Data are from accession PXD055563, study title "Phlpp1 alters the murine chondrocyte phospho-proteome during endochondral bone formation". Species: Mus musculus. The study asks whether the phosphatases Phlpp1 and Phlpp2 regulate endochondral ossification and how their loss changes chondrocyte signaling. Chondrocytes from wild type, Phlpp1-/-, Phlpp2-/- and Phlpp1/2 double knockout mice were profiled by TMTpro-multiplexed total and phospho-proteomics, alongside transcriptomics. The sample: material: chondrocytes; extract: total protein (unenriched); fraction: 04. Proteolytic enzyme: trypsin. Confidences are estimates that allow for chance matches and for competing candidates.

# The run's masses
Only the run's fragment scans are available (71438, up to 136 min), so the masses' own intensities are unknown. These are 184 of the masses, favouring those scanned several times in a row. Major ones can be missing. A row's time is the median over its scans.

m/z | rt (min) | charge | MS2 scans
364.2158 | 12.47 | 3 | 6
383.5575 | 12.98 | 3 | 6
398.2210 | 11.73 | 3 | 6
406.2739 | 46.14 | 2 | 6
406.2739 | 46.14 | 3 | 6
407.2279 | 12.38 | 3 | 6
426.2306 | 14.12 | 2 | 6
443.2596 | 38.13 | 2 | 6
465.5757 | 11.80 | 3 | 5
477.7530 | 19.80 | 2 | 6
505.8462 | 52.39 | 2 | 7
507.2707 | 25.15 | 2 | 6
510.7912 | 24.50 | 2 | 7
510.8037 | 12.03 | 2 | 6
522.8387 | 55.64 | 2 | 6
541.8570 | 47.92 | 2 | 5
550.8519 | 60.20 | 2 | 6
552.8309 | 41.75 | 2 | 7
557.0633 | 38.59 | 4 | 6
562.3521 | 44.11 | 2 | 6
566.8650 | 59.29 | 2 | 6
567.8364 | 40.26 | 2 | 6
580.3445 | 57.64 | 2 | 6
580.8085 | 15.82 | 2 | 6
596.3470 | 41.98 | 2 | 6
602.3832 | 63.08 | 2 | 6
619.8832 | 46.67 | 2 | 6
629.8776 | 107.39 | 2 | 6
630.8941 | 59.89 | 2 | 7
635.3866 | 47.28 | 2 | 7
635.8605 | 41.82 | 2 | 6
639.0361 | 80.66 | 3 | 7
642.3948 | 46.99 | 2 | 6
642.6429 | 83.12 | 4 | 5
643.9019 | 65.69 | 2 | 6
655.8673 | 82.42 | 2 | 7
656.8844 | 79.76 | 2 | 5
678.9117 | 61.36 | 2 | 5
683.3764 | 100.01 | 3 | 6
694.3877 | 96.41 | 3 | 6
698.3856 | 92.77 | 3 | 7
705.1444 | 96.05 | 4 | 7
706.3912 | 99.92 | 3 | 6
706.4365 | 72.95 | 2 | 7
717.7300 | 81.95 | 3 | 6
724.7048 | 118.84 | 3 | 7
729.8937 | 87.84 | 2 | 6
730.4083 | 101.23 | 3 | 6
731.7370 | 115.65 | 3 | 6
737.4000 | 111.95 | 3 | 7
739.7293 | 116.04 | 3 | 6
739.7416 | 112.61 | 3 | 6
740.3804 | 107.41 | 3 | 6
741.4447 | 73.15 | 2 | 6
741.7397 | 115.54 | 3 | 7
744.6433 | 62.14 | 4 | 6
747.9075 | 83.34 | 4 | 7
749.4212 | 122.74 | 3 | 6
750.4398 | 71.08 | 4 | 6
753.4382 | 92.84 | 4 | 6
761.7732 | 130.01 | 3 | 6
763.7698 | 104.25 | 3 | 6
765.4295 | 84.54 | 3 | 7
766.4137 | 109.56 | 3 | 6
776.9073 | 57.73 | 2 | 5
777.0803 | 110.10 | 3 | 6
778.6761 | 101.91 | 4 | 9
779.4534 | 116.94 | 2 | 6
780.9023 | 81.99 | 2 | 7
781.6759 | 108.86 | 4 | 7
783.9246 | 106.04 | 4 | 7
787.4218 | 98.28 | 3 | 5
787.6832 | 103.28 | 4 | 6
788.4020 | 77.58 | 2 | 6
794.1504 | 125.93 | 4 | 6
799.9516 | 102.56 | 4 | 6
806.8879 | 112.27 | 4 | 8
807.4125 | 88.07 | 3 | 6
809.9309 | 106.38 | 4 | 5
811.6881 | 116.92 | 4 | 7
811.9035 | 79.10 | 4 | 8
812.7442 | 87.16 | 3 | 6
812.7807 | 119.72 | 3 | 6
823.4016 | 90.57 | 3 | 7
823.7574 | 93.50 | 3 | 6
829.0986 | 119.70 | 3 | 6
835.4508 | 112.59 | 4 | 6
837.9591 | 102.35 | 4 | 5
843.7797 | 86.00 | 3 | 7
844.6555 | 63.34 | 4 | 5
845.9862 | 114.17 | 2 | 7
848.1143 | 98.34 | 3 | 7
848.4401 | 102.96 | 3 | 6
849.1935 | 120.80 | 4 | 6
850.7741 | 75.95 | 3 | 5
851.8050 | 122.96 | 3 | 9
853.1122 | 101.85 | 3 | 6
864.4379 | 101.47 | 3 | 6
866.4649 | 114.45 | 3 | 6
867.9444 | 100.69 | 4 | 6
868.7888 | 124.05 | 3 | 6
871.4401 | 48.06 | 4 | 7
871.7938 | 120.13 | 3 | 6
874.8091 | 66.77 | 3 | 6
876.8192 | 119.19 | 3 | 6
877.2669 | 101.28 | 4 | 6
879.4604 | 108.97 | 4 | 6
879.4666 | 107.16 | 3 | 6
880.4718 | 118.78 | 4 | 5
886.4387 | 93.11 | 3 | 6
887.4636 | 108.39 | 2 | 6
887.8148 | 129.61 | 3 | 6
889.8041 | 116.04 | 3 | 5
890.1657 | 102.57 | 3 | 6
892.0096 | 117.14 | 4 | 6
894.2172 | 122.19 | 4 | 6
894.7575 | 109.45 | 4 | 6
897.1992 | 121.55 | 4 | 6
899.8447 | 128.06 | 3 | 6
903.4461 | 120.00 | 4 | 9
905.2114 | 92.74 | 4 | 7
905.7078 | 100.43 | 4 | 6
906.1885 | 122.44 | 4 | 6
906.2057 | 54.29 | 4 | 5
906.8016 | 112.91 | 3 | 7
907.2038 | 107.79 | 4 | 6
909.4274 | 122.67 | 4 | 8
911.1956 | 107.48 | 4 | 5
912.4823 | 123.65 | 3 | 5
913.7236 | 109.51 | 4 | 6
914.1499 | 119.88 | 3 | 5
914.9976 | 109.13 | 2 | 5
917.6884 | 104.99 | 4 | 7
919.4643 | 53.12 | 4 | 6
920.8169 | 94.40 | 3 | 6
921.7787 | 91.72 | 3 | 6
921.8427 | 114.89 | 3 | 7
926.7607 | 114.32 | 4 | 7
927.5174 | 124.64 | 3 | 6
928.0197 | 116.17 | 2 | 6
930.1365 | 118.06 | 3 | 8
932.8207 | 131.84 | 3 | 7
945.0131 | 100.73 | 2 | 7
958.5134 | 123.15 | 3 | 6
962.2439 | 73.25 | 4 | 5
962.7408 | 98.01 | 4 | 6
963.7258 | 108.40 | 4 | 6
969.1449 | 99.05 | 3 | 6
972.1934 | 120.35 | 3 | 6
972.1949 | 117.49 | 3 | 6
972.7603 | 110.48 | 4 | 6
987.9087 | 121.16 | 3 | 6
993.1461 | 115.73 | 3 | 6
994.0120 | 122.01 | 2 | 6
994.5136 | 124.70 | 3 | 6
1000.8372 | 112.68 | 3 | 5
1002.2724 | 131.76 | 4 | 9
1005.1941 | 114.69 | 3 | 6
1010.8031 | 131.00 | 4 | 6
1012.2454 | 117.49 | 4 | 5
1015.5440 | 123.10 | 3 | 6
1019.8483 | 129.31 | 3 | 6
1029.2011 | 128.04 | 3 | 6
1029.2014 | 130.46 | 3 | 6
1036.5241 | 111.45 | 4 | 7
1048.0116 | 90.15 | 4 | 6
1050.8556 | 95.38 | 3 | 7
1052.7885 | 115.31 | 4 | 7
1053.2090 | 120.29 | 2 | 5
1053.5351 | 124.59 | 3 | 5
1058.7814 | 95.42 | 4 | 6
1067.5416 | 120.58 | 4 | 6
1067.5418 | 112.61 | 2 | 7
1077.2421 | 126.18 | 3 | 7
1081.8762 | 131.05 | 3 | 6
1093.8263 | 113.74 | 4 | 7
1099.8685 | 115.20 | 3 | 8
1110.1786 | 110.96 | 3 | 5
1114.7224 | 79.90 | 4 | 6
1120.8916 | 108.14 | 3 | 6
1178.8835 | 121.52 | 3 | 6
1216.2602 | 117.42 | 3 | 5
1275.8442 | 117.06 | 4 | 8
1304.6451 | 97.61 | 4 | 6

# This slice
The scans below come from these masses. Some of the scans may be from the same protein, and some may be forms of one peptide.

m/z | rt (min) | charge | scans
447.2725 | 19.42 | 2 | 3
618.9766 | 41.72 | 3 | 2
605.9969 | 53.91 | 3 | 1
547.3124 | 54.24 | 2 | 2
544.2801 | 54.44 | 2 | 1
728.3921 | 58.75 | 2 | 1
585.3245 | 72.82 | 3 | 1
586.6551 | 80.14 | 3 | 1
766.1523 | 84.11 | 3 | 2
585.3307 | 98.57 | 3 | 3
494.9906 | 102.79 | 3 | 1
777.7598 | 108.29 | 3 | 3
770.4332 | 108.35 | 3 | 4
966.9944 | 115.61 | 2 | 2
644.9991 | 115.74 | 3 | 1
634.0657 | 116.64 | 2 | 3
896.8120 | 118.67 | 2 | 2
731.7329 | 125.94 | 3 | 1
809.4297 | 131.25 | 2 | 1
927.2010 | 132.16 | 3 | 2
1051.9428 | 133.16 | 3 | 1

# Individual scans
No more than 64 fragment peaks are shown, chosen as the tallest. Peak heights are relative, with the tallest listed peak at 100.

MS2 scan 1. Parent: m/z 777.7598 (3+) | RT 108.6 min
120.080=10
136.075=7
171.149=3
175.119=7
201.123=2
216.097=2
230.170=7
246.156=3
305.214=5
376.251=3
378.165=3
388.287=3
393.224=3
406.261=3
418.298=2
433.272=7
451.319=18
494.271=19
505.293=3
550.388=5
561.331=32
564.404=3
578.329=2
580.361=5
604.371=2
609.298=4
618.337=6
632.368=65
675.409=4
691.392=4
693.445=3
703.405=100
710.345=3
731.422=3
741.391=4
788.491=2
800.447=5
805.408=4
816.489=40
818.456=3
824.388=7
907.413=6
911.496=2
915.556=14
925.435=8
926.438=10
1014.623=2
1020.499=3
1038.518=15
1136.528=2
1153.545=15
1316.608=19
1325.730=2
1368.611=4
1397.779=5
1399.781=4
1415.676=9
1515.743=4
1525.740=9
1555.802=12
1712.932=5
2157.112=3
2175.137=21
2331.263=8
Possible sequences: {"(tmtpro)-AQDGSSPLSLQDLIEK(tmtpro) + a sodium ion in place of a proton (+21.982 Da) (site open)": "low"}
From: Protein transport protein Sec31A (Sec31a, Q3UPL0), if the peptide is right
Interpreted peaks: 451.32 = y1 +K(tmtpro), 580.36 = y2 +E, 693.45 = y3 +I, 1712.93 = y13, 376.25 = b1 +(tmtpro)-A, 1525.74 = b12, 2331.26 = prec, 305.21 = tag ion

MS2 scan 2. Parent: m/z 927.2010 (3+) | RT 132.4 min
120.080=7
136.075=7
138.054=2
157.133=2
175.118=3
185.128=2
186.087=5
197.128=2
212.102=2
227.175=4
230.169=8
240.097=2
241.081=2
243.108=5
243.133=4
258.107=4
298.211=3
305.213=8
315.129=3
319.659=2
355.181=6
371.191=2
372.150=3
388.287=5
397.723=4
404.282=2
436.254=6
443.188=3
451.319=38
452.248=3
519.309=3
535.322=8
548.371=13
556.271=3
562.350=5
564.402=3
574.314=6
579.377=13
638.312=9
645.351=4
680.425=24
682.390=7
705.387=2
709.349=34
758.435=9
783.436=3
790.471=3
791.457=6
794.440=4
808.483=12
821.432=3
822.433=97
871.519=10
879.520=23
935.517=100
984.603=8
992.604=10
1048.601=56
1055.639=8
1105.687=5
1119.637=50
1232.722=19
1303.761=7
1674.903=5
Possible sequences: {"(tmtpro)-M(ox)ADAIILAIAGGQELLAQTQK(tmtpro)": "very high"}
From: Protein transport protein Sec31A (Sec31a, Q3UPL0)
Interpreted peaks: 451.32 = y1 +K(tmtpro), 579.38 = y2 +Q, 680.43 = y3 +T, 808.48 = y4 +Q, 879.52 = y5 +A, 992.60 = y6 +L, 1105.69 = y7 +L, 452.25 = b1 +(tmtpro)-M(ox), 638.31 = b3 +AD, 709.35 = b4 +A, 822.43 = b5 +I, 935.52 = b6 +I, 1048.60 = b7 +L, 1119.64 = b8 +A, 1232.72 = b9 +I, 1303.76 = b10 +A, 1674.90 = b14, 562.35 = y2-17, 790.47 = y4-18, 791.46 = y4-17, 574.31 = b3-64, 645.35 = b4-64, 758.44 = b5-64, 871.52 = b6-64, 984.60 = b7-64, 1055.64 = b8-64, 794.44 = a5, 157.13 = internal AI-28, 185.13 = internal AI, 186.09 = internal GQ, 227.18 = internal II, 240.10 = internal QE-18, 243.11 = internal GGQ, 243.13 = internal EL, 258.11 = internal QE, 298.21 = internal AII, 315.13 = internal GQE, 371.19 = internal QEL, 372.15 = internal GGQE, 305.21 = tag ion

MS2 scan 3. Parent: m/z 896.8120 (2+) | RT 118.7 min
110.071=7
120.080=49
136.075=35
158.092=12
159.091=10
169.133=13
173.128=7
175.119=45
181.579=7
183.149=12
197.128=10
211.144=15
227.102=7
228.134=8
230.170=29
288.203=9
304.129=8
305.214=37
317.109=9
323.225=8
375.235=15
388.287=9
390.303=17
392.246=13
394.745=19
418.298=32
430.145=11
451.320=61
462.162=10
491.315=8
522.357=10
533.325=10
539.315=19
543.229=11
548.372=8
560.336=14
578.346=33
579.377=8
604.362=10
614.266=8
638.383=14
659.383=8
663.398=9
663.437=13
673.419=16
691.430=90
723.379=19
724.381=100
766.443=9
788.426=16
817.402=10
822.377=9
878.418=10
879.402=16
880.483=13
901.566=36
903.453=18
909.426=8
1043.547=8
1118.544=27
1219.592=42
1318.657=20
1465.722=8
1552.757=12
Possible sequences: unidentified

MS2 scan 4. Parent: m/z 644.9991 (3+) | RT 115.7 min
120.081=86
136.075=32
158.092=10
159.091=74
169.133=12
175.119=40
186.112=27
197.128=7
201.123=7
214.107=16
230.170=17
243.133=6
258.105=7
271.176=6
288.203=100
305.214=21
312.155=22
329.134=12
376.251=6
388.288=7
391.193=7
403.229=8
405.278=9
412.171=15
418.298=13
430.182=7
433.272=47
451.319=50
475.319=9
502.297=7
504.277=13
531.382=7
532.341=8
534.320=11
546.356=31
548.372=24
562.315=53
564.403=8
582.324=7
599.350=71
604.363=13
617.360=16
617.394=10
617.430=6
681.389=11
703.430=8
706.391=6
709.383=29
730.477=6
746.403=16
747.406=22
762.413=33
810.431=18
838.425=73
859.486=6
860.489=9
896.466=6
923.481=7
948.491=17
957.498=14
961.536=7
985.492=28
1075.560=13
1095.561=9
Possible sequences: {"(tmtpro)-QEFEFWYPVDLR": "very high"}
From: Leucine--tRNA ligase, cytoplasmic (Lars1, Q8BMJ2)
Interpreted peaks: 175.12 = y1 +R, 288.20 = y2 +L, 403.23 = y3 +D, 502.30 = y4 +V, 599.35 = y5 +P, 762.41 = y6 +Y, 948.49 = y7 +W, 1095.56 = y8 +F, 433.27 = b1 +(tmtpro)-Q, 562.32 = b2 +E, 709.38 = b3 +F, 838.43 = b4 +E, 985.49 = b5 +F, 158.09 = y1-17, 271.18 = y2-17, 582.32 = y5-17, 405.28 = a1, 534.32 = a2, 681.39 = a3, 810.43 = a4, 957.50 = a5, 169.13 = internal PV-28, 197.13 = internal PV, 312.16 = internal PVD, 120.08 = F immonium, 136.08 = Y immonium, 159.09 = W immonium, 305.21 = tag ion

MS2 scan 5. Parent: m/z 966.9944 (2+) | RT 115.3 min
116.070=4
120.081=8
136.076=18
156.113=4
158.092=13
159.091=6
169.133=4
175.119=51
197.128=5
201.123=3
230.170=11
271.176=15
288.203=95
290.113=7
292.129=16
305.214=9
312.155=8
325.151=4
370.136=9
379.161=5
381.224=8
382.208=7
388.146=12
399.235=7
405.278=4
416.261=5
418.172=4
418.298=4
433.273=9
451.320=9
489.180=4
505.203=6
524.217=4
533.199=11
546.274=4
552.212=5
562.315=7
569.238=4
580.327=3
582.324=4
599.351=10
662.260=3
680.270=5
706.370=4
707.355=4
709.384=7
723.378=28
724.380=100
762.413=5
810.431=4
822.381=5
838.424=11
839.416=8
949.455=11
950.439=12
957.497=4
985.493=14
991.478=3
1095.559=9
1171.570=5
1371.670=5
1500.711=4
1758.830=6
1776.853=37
The same neutral mass as scan 4, in a different charge state and at about the same time. The peaks in common include scan 4's b3, b4, b5, y1, y2, y5, y6 and y8.
Possible sequences: {"(tmtpro)-QEFEFWYPVDLR": "very high"}
From: Leucine--tRNA ligase, cytoplasmic (Lars1, Q8BMJ2)
Interpreted peaks: 175.12 = y1 +R, 288.20 = y2 +L, 599.35 = y5 +PVD, 762.41 = y6 +Y, 1095.56 = y8 +FW, 1371.67 = y10 +FE, 1500.71 = y11 +E, 433.27 = b1 +(tmtpro)-Q, 562.32 = b2 +E, 709.38 = b3 +F, 838.42 = b4 +E, 985.49 = b5 +F, 1171.57 = b6 +W, 158.09 = y1-17, 271.18 = y2-17, 582.32 = y5-17, 405.28 = a1, 810.43 = a4, 957.50 = a5, 169.13 = internal PV-28, 197.13 = internal PV, 312.16 = internal PVD, 120.08 = F immonium, 136.08 = Y immonium, 159.09 = W immonium, 305.21 = tag ion

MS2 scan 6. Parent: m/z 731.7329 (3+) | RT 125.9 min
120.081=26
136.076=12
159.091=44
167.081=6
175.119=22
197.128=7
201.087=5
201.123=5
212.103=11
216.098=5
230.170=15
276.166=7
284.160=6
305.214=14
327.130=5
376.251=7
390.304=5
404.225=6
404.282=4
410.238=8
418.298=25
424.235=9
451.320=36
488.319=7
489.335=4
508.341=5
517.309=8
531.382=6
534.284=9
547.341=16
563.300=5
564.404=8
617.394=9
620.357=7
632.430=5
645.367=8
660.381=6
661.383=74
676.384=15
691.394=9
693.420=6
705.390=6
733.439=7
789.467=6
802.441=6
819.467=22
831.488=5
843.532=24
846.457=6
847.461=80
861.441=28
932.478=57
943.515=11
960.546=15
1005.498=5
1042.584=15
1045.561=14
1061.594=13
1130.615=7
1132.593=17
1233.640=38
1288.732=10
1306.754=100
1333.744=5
Possible sequences: {"(tmtpro)-LENWITSLAESQLQTR": "very high"}
From: Signal transducer and activator of transcription 3 (Stat3, P42227)
Interpreted peaks: 175.12 = y1 +R, 276.17 = y2 +T, 404.23 = y3 +Q, 517.31 = y4 +L, 645.37 = y5 +Q, 861.44 = y7 +ES, 932.48 = y8 +A, 1045.56 = y9 +L, 1132.59 = y10 +S, 1233.64 = y11 +T, 418.30 = b1 +(tmtpro)-L, 547.34 = b2 +E, 661.38 = b3 +N, 847.46 = b4 +W, 960.55 = b5 +I, 1061.59 = b6 +T, 943.52 = b5-17, 1130.62 = b7-18, 390.30 = a1, 819.47 = a4, 201.09 = internal AE, 201.12 = internal SL, 216.10 = internal SQ, 159.09 = W immonium, 305.21 = tag ion
Probable co-eluting peptide: (tmtpro)-SLDLIESLLR/2 at m/z 731.94, with 488.32 = y4, 620.36 = b3, 733.44 = b4, 843.53 = y7

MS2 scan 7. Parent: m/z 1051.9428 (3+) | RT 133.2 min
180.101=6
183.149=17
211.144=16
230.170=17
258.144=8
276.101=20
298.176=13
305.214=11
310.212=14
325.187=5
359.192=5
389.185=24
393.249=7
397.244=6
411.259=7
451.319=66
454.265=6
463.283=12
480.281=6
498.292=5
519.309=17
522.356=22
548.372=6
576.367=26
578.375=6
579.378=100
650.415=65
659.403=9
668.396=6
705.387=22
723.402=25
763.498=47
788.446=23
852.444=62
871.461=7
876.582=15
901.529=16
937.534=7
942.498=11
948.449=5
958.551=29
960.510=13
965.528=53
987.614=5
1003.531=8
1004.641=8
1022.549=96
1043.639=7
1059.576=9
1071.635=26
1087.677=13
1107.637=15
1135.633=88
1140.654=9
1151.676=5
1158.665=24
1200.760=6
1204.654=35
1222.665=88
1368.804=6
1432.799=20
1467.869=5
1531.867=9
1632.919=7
Possible sequences: {"(tmtpro)-GTLM(ox)ELGISPIVTSGLIM(ox)QLLAGAK(tmtpro)": "very high"}
From: Protein transport protein Sec61 subunit alpha isoform 1 (Sec61a1, P61620) (or a close relative)
Interpreted peaks: 451.32 = y1 +K(tmtpro), 522.36 = y2 +A, 579.38 = y3 +G, 650.42 = y4 +A, 763.50 = y5 +L, 876.58 = y6 +L, 1004.64 = y7 +Q, 1151.68 = y8 +M(ox), 463.28 = b2 +(tmtpro)-GT, 576.37 = b3 +L, 723.40 = b4 +M(ox), 852.44 = b5 +E, 965.53 = b6 +L, 1022.55 = b7 +G, 1135.63 = b8 +I, 1222.67 = b9 +S, 1432.80 = b11 +PI, 1531.87 = b12 +V, 1632.92 = b13 +T, 987.61 = y7-17, 1087.68 = y8-64, 1200.76 = y9-64, 659.40 = b4-64, 705.39 = b4-18, 788.45 = b5-64, 901.53 = b6-64, 958.55 = b7-64, 1071.64 = b8-64, 1158.67 = b9-64, 1204.65 = b9-18, 1368.80 = b11-64, 1467.87 = b12-64, 548.37 = a3, 937.53 = a6, 1107.64 = a8, 183.15 = internal PI-28, 211.14 = internal PI, 258.14 = internal GIS, 276.10 = internal M(ox)Q, 298.18 = internal ISP, 310.21 = internal PIV, 359.19 = internal TSGL, 389.19 = internal IM(ox)Q, 397.24 = internal SPIV, 411.26 = internal ISPI, 498.29 = internal PIVTS, 305.21 = tag ion

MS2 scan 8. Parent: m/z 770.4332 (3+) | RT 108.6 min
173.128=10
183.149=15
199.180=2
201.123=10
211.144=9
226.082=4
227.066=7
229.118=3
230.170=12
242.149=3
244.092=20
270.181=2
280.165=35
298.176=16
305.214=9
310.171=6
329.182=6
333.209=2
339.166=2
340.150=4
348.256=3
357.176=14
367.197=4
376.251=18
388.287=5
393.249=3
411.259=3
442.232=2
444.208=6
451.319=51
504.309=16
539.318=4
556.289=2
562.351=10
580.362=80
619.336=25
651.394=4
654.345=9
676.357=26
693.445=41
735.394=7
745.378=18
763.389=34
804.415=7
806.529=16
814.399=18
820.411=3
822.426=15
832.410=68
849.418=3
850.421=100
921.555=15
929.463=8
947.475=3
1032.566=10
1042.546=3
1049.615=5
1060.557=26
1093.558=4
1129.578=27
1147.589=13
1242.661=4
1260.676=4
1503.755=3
Possible sequences: {"(tmtpro)-AQDGSSPLSLQDLIEK(tmtpro)": "very high"}
From: Protein transport protein Sec31A (Sec31a, Q3UPL0)
Interpreted peaks: 451.32 = y1 +K(tmtpro), 580.36 = y2 +E, 693.45 = y3 +I, 806.53 = y4 +L, 921.56 = y5 +D, 1049.62 = y6 +Q, 376.25 = b1 +(tmtpro)-A, 504.31 = b2 +Q, 619.34 = b3 +D, 676.36 = b4 +G, 763.39 = b5 +S, 850.42 = b6 +S, 947.48 = b7 +P, 1060.56 = b8 +L, 1147.59 = b9 +S, 1260.68 = b10 +L, 1503.76 = b12 +QD, 562.35 = y2-18, 745.38 = b5-18, 832.41 = b6-18, 929.46 = b7-18, 1042.55 = b8-18, 1129.58 = b9-18, 1242.66 = b10-18, 348.26 = a1, 735.39 = a5, 822.43 = a6, 1032.57 = a8, 173.13 = internal LS-28, 183.15 = internal PL-28, 201.12 = internal LS, 211.14 = internal PL, 229.12 = internal DL, 242.15 = internal LQ, 244.09 = internal QD, 280.17 = internal SPL-18, 298.18 = internal SPL, 329.18 = internal SLQ, 357.18 = internal LQD, 411.26 = internal PLSL, 444.21 = internal SLQD, 539.32 = internal PLSLQ, 654.35 = internal PLSLQD, 305.21 = tag ion

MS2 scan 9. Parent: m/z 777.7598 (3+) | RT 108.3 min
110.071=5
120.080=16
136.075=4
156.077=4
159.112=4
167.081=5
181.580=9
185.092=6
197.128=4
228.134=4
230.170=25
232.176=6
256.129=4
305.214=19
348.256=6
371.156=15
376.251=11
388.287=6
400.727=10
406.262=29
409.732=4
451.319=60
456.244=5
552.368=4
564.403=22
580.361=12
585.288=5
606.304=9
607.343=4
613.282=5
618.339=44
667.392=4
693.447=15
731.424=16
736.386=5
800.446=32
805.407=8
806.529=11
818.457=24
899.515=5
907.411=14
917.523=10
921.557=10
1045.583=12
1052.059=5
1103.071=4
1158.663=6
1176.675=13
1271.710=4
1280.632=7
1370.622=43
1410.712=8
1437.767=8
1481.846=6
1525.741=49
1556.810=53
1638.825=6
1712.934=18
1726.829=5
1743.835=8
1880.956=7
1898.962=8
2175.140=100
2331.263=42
Possible sequences: not identified

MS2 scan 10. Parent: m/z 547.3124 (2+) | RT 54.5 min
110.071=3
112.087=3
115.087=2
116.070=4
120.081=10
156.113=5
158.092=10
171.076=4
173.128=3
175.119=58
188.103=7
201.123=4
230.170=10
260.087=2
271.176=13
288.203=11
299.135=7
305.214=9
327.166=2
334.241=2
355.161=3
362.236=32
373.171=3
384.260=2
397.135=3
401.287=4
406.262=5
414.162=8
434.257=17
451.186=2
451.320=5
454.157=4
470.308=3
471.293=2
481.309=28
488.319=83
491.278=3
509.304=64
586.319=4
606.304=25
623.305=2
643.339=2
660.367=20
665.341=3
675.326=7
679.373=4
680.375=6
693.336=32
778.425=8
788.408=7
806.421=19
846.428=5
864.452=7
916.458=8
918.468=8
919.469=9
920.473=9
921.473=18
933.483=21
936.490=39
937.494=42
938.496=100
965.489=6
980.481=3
Possible sequences: {"(tmtpro)-EGDSLLR": "very high"}
From: Protein transport protein Sec31A (Sec31a, Q3UPL0)
Interpreted peaks: 175.12 = y1 +R, 288.20 = y2 +L, 401.29 = y3 +L, 488.32 = y4 +S, 660.37 = y6 +GD, 434.26 = b1 +(tmtpro)-E, 491.28 = b2 +G, 606.30 = b3 +D, 693.34 = b4 +S, 806.42 = b5 +L, 158.09 = y1-17, 271.18 = y2-17, 384.26 = y3-17, 470.31 = y4-18, 471.29 = y4-17, 586.32 = y5-17, 643.34 = y6-17, 675.33 = b4-18, 788.41 = b5-18, 406.26 = a1, 665.34 = a4, 778.43 = a5, 260.09 = internal GDS, 373.17 = internal GDSL, 112.09 = R-17 immonium, 305.21 = tag ion

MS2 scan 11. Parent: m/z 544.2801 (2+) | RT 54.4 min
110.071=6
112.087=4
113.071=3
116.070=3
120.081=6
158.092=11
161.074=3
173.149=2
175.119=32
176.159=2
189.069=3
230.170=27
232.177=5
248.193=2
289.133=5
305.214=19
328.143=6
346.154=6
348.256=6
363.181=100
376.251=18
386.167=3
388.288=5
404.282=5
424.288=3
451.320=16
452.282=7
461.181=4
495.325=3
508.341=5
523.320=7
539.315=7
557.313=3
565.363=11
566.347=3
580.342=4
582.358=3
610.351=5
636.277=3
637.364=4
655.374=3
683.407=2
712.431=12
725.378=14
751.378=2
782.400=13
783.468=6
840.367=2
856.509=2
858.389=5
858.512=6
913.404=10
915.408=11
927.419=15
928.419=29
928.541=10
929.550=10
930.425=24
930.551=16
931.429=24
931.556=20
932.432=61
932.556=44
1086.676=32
Possible sequences: {"(tmtpro)-FSADGMR": "very high"}
From: Leucine--tRNA ligase, cytoplasmic (Lars1, Q8BMJ2)
Interpreted peaks: 175.12 = y1 +R, 363.18 = y3 +GM, 636.28 = y6 +SAD, 452.28 = b1 +(tmtpro)-F, 539.32 = b2 +S, 610.35 = b3 +A, 725.38 = b4 +D, 782.40 = b5 +G, 158.09 = y1-17, 289.13 = y2-17, 346.15 = y3-17, 461.18 = y4-17, 424.29 = a1, 582.36 = a3, 112.09 = R-17 immonium, 120.08 = F immonium, 305.21 = tag ion

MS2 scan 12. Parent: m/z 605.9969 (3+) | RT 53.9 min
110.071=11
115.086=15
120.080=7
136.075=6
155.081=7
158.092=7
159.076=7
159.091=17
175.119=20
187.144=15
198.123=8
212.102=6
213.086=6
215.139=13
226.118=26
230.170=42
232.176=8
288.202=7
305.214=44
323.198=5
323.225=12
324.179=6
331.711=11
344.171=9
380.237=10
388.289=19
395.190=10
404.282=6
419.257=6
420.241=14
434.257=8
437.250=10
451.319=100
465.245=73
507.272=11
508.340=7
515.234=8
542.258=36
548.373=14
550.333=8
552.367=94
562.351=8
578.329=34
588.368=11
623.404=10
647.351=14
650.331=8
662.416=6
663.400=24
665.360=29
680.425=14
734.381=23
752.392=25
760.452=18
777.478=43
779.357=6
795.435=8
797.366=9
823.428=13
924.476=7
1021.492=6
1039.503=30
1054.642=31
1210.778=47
Possible sequences: {"(tmtpro)-C(cam)LSSATDPQTK(tmtpro)": "very high"}
From: Protein transport protein Sec31A (Sec31a, Q3UPL0)
Interpreted peaks: 451.32 = y1 +K(tmtpro), 552.37 = y2 +T, 680.43 = y3 +Q, 777.48 = y4 +P, 465.25 = b1 +(tmtpro)-C(cam), 578.33 = b2 +L, 665.36 = b3 +S, 752.39 = b4 +S, 823.43 = b5 +A, 924.48 = b6 +T, 1039.50 = b7 +D, 662.42 = y3-18, 663.40 = y3-17, 331.71 = y3-18^2, 760.45 = y4-17, 380.24 = y4-18^2, 647.35 = b3-18, 734.38 = b4-18, 1021.49 = b7-18, 437.25 = a1, 550.33 = a2, 795.44 = a5, 159.08 = internal SA, 198.12 = internal PQ-28, 213.09 = internal DP, 226.12 = internal PQ, 305.21 = tag ion

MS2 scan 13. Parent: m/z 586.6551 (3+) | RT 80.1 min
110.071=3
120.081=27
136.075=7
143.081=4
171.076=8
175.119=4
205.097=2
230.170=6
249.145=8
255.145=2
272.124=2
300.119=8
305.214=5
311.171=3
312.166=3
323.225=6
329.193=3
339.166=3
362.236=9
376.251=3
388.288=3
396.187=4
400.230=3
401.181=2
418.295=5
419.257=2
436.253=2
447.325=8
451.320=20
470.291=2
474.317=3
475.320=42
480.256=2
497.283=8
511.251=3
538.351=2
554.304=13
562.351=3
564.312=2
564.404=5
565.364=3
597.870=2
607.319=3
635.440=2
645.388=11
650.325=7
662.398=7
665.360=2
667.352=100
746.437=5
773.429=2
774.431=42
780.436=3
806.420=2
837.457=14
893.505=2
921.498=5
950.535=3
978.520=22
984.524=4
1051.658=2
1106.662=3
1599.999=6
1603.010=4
Possible sequences: unidentified

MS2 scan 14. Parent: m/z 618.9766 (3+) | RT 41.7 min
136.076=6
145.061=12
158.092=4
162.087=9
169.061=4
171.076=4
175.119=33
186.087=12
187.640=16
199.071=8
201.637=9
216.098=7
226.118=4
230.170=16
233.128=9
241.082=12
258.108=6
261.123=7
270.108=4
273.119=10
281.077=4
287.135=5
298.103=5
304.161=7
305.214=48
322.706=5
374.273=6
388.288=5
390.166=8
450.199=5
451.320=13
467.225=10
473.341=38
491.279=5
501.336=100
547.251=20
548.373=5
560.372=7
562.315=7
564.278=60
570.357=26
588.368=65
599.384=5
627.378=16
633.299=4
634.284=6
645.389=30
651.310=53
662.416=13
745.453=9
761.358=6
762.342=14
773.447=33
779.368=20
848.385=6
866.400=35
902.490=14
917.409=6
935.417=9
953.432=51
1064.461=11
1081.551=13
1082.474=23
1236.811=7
Possible sequences: {"(tmtpro)-PVSGQESSQSPYER": "very high"}
From: Protein transport protein Sec31A (Sec31a, Q3UPL0)
Interpreted peaks: 175.12 = y1 +R, 304.16 = y2 +E, 467.23 = y3 +Y, 564.28 = y4 +P, 651.31 = y5 +S, 779.37 = y6 +Q, 866.40 = y7 +S, 953.43 = y8 +S, 1082.47 = y9 +E, 634.28 = y11^2 +GQ, 501.34 = b2 +(tmtpro)-PV, 588.37 = b3 +S, 645.39 = b4 +G, 773.45 = b5 +Q, 902.49 = b6 +E, 158.09 = y1-17, 287.14 = y2-17, 450.20 = y3-17, 547.25 = y4-17, 633.30 = y5-18, 761.36 = y6-18, 762.34 = y6-17, 848.39 = y7-18, 935.42 = y8-18, 1064.46 = y9-18, 570.36 = b3-18, 627.38 = b4-18, 374.27 = a1, 473.34 = a2, 560.37 = a3, 745.45 = a5, 145.06 = internal SG, 186.09 = internal GQ, 216.10 = internal SQ, 233.13 = internal PY-28, 258.11 = internal QE, 261.12 = internal PY, 273.12 = internal SGQ, 390.17 = internal PYE, 136.08 = Y immonium, 305.21 = tag ion

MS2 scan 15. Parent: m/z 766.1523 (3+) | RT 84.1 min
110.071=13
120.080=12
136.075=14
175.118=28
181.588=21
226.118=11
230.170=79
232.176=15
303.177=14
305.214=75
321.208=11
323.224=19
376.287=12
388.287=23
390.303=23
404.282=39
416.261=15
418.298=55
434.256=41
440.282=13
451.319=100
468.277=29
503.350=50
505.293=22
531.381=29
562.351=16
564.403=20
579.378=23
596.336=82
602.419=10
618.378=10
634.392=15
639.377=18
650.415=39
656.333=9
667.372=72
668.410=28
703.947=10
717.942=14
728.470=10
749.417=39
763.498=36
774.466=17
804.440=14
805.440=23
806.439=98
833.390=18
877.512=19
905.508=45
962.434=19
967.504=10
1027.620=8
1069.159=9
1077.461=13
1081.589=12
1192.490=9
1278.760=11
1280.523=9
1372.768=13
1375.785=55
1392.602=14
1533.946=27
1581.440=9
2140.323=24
Possible sequences: {"(tmtpro)-IIAGDK(tmtpro)EVVIAQK(tmtpro)": "very high"}
From: Protein transport protein Sec31A (Sec31a, Q3UPL0)
Interpreted peaks: 451.32 = y1 +K(tmtpro), 579.38 = y2 +Q, 650.42 = y3 +A, 763.50 = y4 +I, 418.30 = b1 +(tmtpro)-I, 531.38 = b2 +I, 602.42 = b3 +A, 774.47 = b5 +GD, 668.41 = b7^2 +K(tmtpro)E, 717.94 = b8^2 +V, 1533.95 = b9 +V, 562.35 = y2-17, 390.30 = a1, 305.21 = tag ion

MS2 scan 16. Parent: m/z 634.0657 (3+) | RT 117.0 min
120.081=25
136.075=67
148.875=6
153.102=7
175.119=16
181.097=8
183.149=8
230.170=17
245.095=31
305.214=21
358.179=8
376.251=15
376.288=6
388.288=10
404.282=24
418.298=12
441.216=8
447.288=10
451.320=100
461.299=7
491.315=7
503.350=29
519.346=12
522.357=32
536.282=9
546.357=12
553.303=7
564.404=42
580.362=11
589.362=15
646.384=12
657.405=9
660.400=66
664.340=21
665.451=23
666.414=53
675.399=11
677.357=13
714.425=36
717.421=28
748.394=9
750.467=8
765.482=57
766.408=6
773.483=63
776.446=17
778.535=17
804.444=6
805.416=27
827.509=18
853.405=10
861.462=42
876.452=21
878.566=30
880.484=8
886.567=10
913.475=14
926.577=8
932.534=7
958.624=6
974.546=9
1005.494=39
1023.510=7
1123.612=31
Possible sequences: {"(tmtpro)-VVYVLPM(ox)LTIK(tmtpro)": "very high"}
From: Leucine--tRNA ligase, cytoplasmic (Lars1, Q8BMJ2)
Interpreted peaks: 451.32 = y1 +K(tmtpro), 564.40 = y2 +I, 665.45 = y3 +T, 778.54 = y4 +L, 404.28 = b1 +(tmtpro)-V, 503.35 = b2 +V, 666.41 = b3 +Y, 765.48 = b4 +V, 878.57 = b5 +L, 958.62 = y6-64, 376.29 = a1, 358.18 = internal LPM(ox), 136.08 = Y immonium, 305.21 = tag ion
Probable co-eluting peptide: (tmtpro)-GAVGALLVYDIAK(tmtpro)/3 at m/z 633.39, with 522.36 = y2, 589.36 = b4, 660.40 = b5, 750.47 = y4, 773.48 = b6, 886.57 = b7

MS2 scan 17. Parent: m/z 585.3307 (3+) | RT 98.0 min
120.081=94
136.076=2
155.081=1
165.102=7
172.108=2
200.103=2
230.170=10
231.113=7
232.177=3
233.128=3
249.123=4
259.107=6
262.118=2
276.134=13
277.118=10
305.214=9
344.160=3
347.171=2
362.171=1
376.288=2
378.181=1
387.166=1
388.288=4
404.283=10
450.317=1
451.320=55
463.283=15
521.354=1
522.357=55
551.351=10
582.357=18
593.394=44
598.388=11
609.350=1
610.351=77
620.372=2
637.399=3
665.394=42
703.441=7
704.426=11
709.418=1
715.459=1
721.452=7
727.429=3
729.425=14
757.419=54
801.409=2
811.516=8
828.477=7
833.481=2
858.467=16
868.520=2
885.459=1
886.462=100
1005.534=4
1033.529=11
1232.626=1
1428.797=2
Possible sequences: {"(tmtpro)-TGFFEFQAAK(tmtpro)": "very high"}
From: Leucine--tRNA ligase, cytoplasmic (Lars1, Q8BMJ2)
Interpreted peaks: 451.32 = y1 +K(tmtpro), 522.36 = y2 +A, 593.39 = y3 +A, 721.45 = y4 +Q, 868.52 = y5 +F, 463.28 = b2 +(tmtpro)-TG, 610.35 = b3 +F, 757.42 = b4 +F, 886.46 = b5 +E, 1033.53 = b6 +F, 1232.63 = b8 +QA, 703.44 = y4-18, 704.43 = y4-17, 582.36 = a3, 729.43 = a4, 858.47 = a5, 1005.53 = a6, 172.11 = internal QA-28, 200.10 = internal QA, 249.12 = internal FE-28, 259.11 = internal FE-18, 276.13 = internal FQ, 277.12 = internal FE, 347.17 = internal FQA, 120.08 = F immonium, 305.21 = tag ion

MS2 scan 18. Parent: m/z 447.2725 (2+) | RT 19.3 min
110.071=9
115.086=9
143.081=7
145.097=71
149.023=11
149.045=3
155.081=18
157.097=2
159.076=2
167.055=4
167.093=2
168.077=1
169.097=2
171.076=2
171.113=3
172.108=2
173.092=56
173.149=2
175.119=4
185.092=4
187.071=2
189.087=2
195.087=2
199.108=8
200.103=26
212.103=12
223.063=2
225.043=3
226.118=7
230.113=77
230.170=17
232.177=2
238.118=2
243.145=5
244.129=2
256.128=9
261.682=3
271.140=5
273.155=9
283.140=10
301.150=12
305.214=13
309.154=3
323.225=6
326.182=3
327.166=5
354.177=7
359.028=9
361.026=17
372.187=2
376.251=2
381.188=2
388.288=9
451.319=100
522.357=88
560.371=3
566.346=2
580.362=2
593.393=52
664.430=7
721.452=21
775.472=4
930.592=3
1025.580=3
Possible sequences: {"TAGAAAK(tmtpro)": "very high"}
From: Histone H1.1 (H1-1, P43275)
Interpreted peaks: 451.32 = y1 +K(tmtpro), 522.36 = y2 +A, 593.39 = y3 +A, 664.43 = y4 +A, 721.45 = y5 +G, 173.09 = b2 +TA, 230.11 = b3 +G, 301.15 = b4 +A, 372.19 = b5 +A, 155.08 = b2-18, 212.10 = b3-18, 283.14 = b4-18, 354.18 = b5-18, 145.10 = a2, 273.16 = a4, 115.09 = internal AA-28, 143.08 = internal AA, 200.10 = internal AGA, 271.14 = internal AGAA, 305.21 = tag ion

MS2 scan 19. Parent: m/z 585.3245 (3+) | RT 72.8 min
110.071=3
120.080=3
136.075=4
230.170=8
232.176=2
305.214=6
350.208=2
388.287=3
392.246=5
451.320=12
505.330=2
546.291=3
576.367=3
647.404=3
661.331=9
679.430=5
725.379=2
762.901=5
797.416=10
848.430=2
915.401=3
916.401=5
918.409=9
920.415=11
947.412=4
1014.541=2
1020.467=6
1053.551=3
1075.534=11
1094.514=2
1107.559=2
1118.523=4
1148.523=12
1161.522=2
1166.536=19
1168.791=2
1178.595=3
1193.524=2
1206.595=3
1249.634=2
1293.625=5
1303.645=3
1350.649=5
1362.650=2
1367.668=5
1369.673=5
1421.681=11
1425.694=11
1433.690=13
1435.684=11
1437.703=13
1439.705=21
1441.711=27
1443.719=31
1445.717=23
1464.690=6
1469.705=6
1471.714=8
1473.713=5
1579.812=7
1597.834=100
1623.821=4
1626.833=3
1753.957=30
Possible sequences: {"(tmtpro)-SLAAAGYDVEK(tmtpro) plus a sodium ion in place of a proton (+21.982 Da), site not determined": "low"}
From: Histone H1.1 (H1-1, P43275), if the peptide is right
Interpreted peaks: 451.32 = y1 +K(tmtpro), 679.43 = y3 +VE, 1107.56 = y7, 1178.60 = y8 +A, 1249.63 = y9 +A, 392.25 = b1 +(tmtpro)-S, 505.33 = b2 +L, 576.37 = b3 +A, 647.40 = b4 +A, 1075.53 = b8, 1303.65 = b10 +VE, 1753.96 = prec, 136.08 = Y immonium, 305.21 = tag ion

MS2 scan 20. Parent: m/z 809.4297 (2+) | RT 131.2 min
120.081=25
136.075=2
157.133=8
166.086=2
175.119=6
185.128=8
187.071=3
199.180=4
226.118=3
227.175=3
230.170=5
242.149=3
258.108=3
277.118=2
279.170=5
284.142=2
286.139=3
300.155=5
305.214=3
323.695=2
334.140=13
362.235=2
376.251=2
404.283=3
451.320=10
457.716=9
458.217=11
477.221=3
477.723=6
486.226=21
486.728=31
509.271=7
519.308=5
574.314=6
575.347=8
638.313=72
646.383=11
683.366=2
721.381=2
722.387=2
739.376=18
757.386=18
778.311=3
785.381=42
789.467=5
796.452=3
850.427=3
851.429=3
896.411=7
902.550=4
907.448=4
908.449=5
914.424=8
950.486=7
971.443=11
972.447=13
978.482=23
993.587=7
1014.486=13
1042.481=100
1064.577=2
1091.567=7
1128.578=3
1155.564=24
Possible sequences: {"(tmtpro)-GM(ox)EFEGAIIALF": "very high"}
From: Protein transport protein Sec61 subunit alpha isoform 1 (Sec61a1, P61620)
Interpreted peaks: 166.09 = y1 +F, 279.17 = y2 +L, 362.24 = b1 +(tmtpro)-G, 509.27 = b2 +M(ox), 638.31 = b3 +E, 785.38 = b4 +F, 914.42 = b5 +E, 971.44 = b6 +G, 1042.48 = b7 +A, 1155.56 = b8 +I, 1091.57 = y10-18, 574.31 = b3-64, 721.38 = b4-64, 850.43 = b5-64, 896.41 = b5-18, 907.45 = b6-64, 978.48 = b7-64, 757.39 = a4, 1014.49 = a7, 157.13 = internal AI-28, 185.13 = internal AI, 187.07 = internal EG, 199.18 = internal II-28, 227.18 = internal II, 242.15 = internal GAI, 258.11 = internal EGA, 277.12 = internal EF, 334.14 = internal FEG, 120.08 = F immonium, 305.21 = tag ion

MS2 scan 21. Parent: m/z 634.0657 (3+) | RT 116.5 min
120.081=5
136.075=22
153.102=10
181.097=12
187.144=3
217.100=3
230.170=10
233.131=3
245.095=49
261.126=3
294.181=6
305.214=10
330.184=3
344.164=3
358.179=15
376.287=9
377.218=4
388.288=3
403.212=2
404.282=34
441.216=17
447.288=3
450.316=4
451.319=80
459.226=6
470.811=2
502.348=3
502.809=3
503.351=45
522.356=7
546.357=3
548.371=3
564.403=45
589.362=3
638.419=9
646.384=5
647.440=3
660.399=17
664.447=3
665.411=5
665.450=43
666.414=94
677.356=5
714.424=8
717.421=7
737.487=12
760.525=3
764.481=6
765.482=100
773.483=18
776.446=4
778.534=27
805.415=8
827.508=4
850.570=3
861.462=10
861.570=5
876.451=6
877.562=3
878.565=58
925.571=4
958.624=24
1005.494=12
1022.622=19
The same precursor as scan 16. Shared peaks include scan 16's b2, b3, b4, b5, y1, y2, y3 and y4.
Possible sequences: {"(tmtpro)-VVYVLPM(ox)LTIK(tmtpro)": "very high"}
From: Leucine--tRNA ligase, cytoplasmic (Lars1, Q8BMJ2)
Interpreted peaks: 451.32 = y1 +K(tmtpro), 564.40 = y2 +I, 665.45 = y3 +T, 778.53 = y4 +L, 925.57 = y5 +M(ox), 1022.62 = y6 +P, 404.28 = b1 +(tmtpro)-V, 503.35 = b2 +V, 666.41 = b3 +Y, 765.48 = b4 +V, 878.57 = b5 +L, 647.44 = y3-18, 760.53 = y4-18, 861.57 = y5-64, 958.62 = y6-64, 502.81 = y6-18^2, 376.29 = a1, 638.42 = a3, 737.49 = a4, 850.57 = a5, 217.10 = internal PM(ox)-28, 233.13 = internal M(ox)L-28, 245.10 = internal PM(ox), 261.13 = internal M(ox)L, 358.18 = internal LPM(ox), 459.23 = internal PM(ox)LT, 136.08 = Y immonium, 305.21 = tag ion

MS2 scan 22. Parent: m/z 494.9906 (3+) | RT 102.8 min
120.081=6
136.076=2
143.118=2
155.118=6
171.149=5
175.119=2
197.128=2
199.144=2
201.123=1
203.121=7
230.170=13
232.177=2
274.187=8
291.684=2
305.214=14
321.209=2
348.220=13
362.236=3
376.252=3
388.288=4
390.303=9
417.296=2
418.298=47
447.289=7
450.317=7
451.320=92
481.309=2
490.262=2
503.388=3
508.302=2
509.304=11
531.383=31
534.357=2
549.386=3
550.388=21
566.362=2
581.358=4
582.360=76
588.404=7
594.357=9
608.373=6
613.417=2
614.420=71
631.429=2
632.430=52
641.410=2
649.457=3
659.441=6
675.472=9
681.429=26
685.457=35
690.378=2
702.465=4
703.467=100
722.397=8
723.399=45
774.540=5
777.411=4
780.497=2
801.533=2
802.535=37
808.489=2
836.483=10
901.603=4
Possible sequences: {"(tmtpro)-LITAVVMK(tmtpro)": "very high"}
From: Protein transport protein Sec31A (Sec31a, Q3UPL0)
Interpreted peaks: 451.32 = y1 +K(tmtpro), 582.36 = y2 +M, 291.68 = y2^2, 681.43 = y3 +V, 780.50 = y4 +V, 418.30 = b1 +(tmtpro)-L, 531.38 = b2 +I, 632.43 = b3 +T, 703.47 = b4 +A, 802.54 = b5 +V, 901.60 = b6 +V, 614.42 = b3-18, 685.46 = b4-18, 390.30 = a1, 503.39 = a2, 675.47 = a4, 774.54 = a5, 171.15 = internal VV-28, 199.14 = internal VV, 305.21 = tag ion

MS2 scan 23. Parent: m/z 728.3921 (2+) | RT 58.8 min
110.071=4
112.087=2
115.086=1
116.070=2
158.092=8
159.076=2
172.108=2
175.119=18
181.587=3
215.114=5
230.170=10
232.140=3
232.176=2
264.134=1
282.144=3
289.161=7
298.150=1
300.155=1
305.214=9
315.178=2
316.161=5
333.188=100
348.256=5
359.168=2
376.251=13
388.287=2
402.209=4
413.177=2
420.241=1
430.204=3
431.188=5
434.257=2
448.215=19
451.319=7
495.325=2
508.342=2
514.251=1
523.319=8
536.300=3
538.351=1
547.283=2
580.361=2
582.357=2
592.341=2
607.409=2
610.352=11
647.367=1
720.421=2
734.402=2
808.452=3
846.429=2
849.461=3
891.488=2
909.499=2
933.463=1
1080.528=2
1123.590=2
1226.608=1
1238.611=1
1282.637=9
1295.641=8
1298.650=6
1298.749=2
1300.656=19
Possible sequences: {"(tmtpro)-AFSPTTVN(deam)TGR": "very high"}
From: Protein transport protein Sec61 subunit alpha isoform 1 (Sec61a1, P61620)
Interpreted peaks: 175.12 = y1 +R, 232.14 = y2 +G, 333.19 = y3 +T, 448.22 = y4 +N(deam), 547.28 = y5 +V, 846.43 = y8 +PTT, 933.46 = y9 +S, 1080.53 = y10 +F, 376.25 = b1 +(tmtpro)-A, 523.32 = b2 +F, 610.35 = b3 +S, 808.45 = b5 +PT, 909.50 = b6 +T, 1123.59 = b8 +VN(deam), 158.09 = y1-17, 215.11 = y2-17, 315.18 = y3-18, 316.16 = y3-17, 430.20 = y4-18, 431.19 = y4-17, 592.34 = b3-18, 891.49 = b6-18, 348.26 = a1, 495.33 = a2, 582.36 = a3, 159.08 = internal TG, 282.14 = internal PTT-18, 300.16 = internal PTT, 514.25 = internal PTTVN(deam), 112.09 = R-17 immonium, 305.21 = tag ion

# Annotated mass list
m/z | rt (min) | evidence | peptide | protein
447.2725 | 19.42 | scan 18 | TAGAAAK(tmtpro) | H1-1
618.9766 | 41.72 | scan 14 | (tmtpro)-PVSGQESSQSPYER | Sec31a
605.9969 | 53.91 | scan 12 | (tmtpro)-C(cam)LSSATDPQTK(tmtpro) | Sec31a
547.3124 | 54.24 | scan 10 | (tmtpro)-EGDSLLR | Sec31a
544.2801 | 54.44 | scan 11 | (tmtpro)-FSADGMR | Lars1
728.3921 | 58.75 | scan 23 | (tmtpro)-AFSPTTVN(deam)TGR | Sec61a1
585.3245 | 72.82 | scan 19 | (tmtpro)-SLAAAGYDVEK(tmtpro) with a sodium ion in place of a proton (+21.982 Da) (unlocalised) (only a guess) | H1-1, if the peptide is right
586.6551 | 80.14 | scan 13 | unknown | -
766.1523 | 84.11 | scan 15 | (tmtpro)-IIAGDK(tmtpro)EVVIAQK(tmtpro) | Sec31a
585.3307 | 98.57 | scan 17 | (tmtpro)-TGFFEFQAAK(tmtpro) | Lars1
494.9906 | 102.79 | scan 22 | (tmtpro)-LITAVVMK(tmtpro) | Sec31a
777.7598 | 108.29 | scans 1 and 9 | (tmtpro)-AQDGSSPLSLQDLIEK(tmtpro) and a sodium ion in place of a proton (+21.982 Da), position not fixed by the fragments (only a guess) | Sec31a, if the peptide is right
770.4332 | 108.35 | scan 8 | (tmtpro)-AQDGSSPLSLQDLIEK(tmtpro) | Sec31a
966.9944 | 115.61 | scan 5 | (tmtpro)-QEFEFWYPVDLR | Lars1
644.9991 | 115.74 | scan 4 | (tmtpro)-QEFEFWYPVDLR | Lars1
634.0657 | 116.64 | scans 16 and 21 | (tmtpro)-VVYVLPM(ox)LTIK(tmtpro) | Lars1
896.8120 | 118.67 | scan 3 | unknown | -
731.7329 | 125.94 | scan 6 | (tmtpro)-LENWITSLAESQLQTR | Stat3
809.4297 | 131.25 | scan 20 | (tmtpro)-GM(ox)EFEGAIIALF | Sec61a1
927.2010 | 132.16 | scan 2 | (tmtpro)-M(ox)ADAIILAIAGGQELLAQTQK(tmtpro) | Sec31a
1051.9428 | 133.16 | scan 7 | (tmtpro)-GTLM(ox)ELGISPIVTSGLIM(ox)QLLAGAK(tmtpro) | Sec61a1 (or a close relative)

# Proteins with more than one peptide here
- Scans 2, 8, 10, 12, 14, 15 and 22: 7 peptides of Protein transport protein Sec31A (Sec31a, Q3UPL0). These scans cover residues 106-118, 594-614, 627-634, 678-684, 707-722, 792-805 and 1140-1150 of its 1230 residues. Scan 1 may belong here too.
- Scans 4, 5, 11, 16, 17 and 21: 4 peptides of Leucine--tRNA ligase, cytoplasmic (Lars1, Q8BMJ2). These scans cover residues 373-383, 662-673, 736-742 and 825-834 of its 1178 residues.
- Scans 7, 20 and 23: 3 peptides of Protein transport protein Sec61 subunit alpha isoform 1 (Sec61a1, P61620). These scans cover residues 74-98 and 195-217 of its 476 residues. 1 of the peptides could also come from a close relative.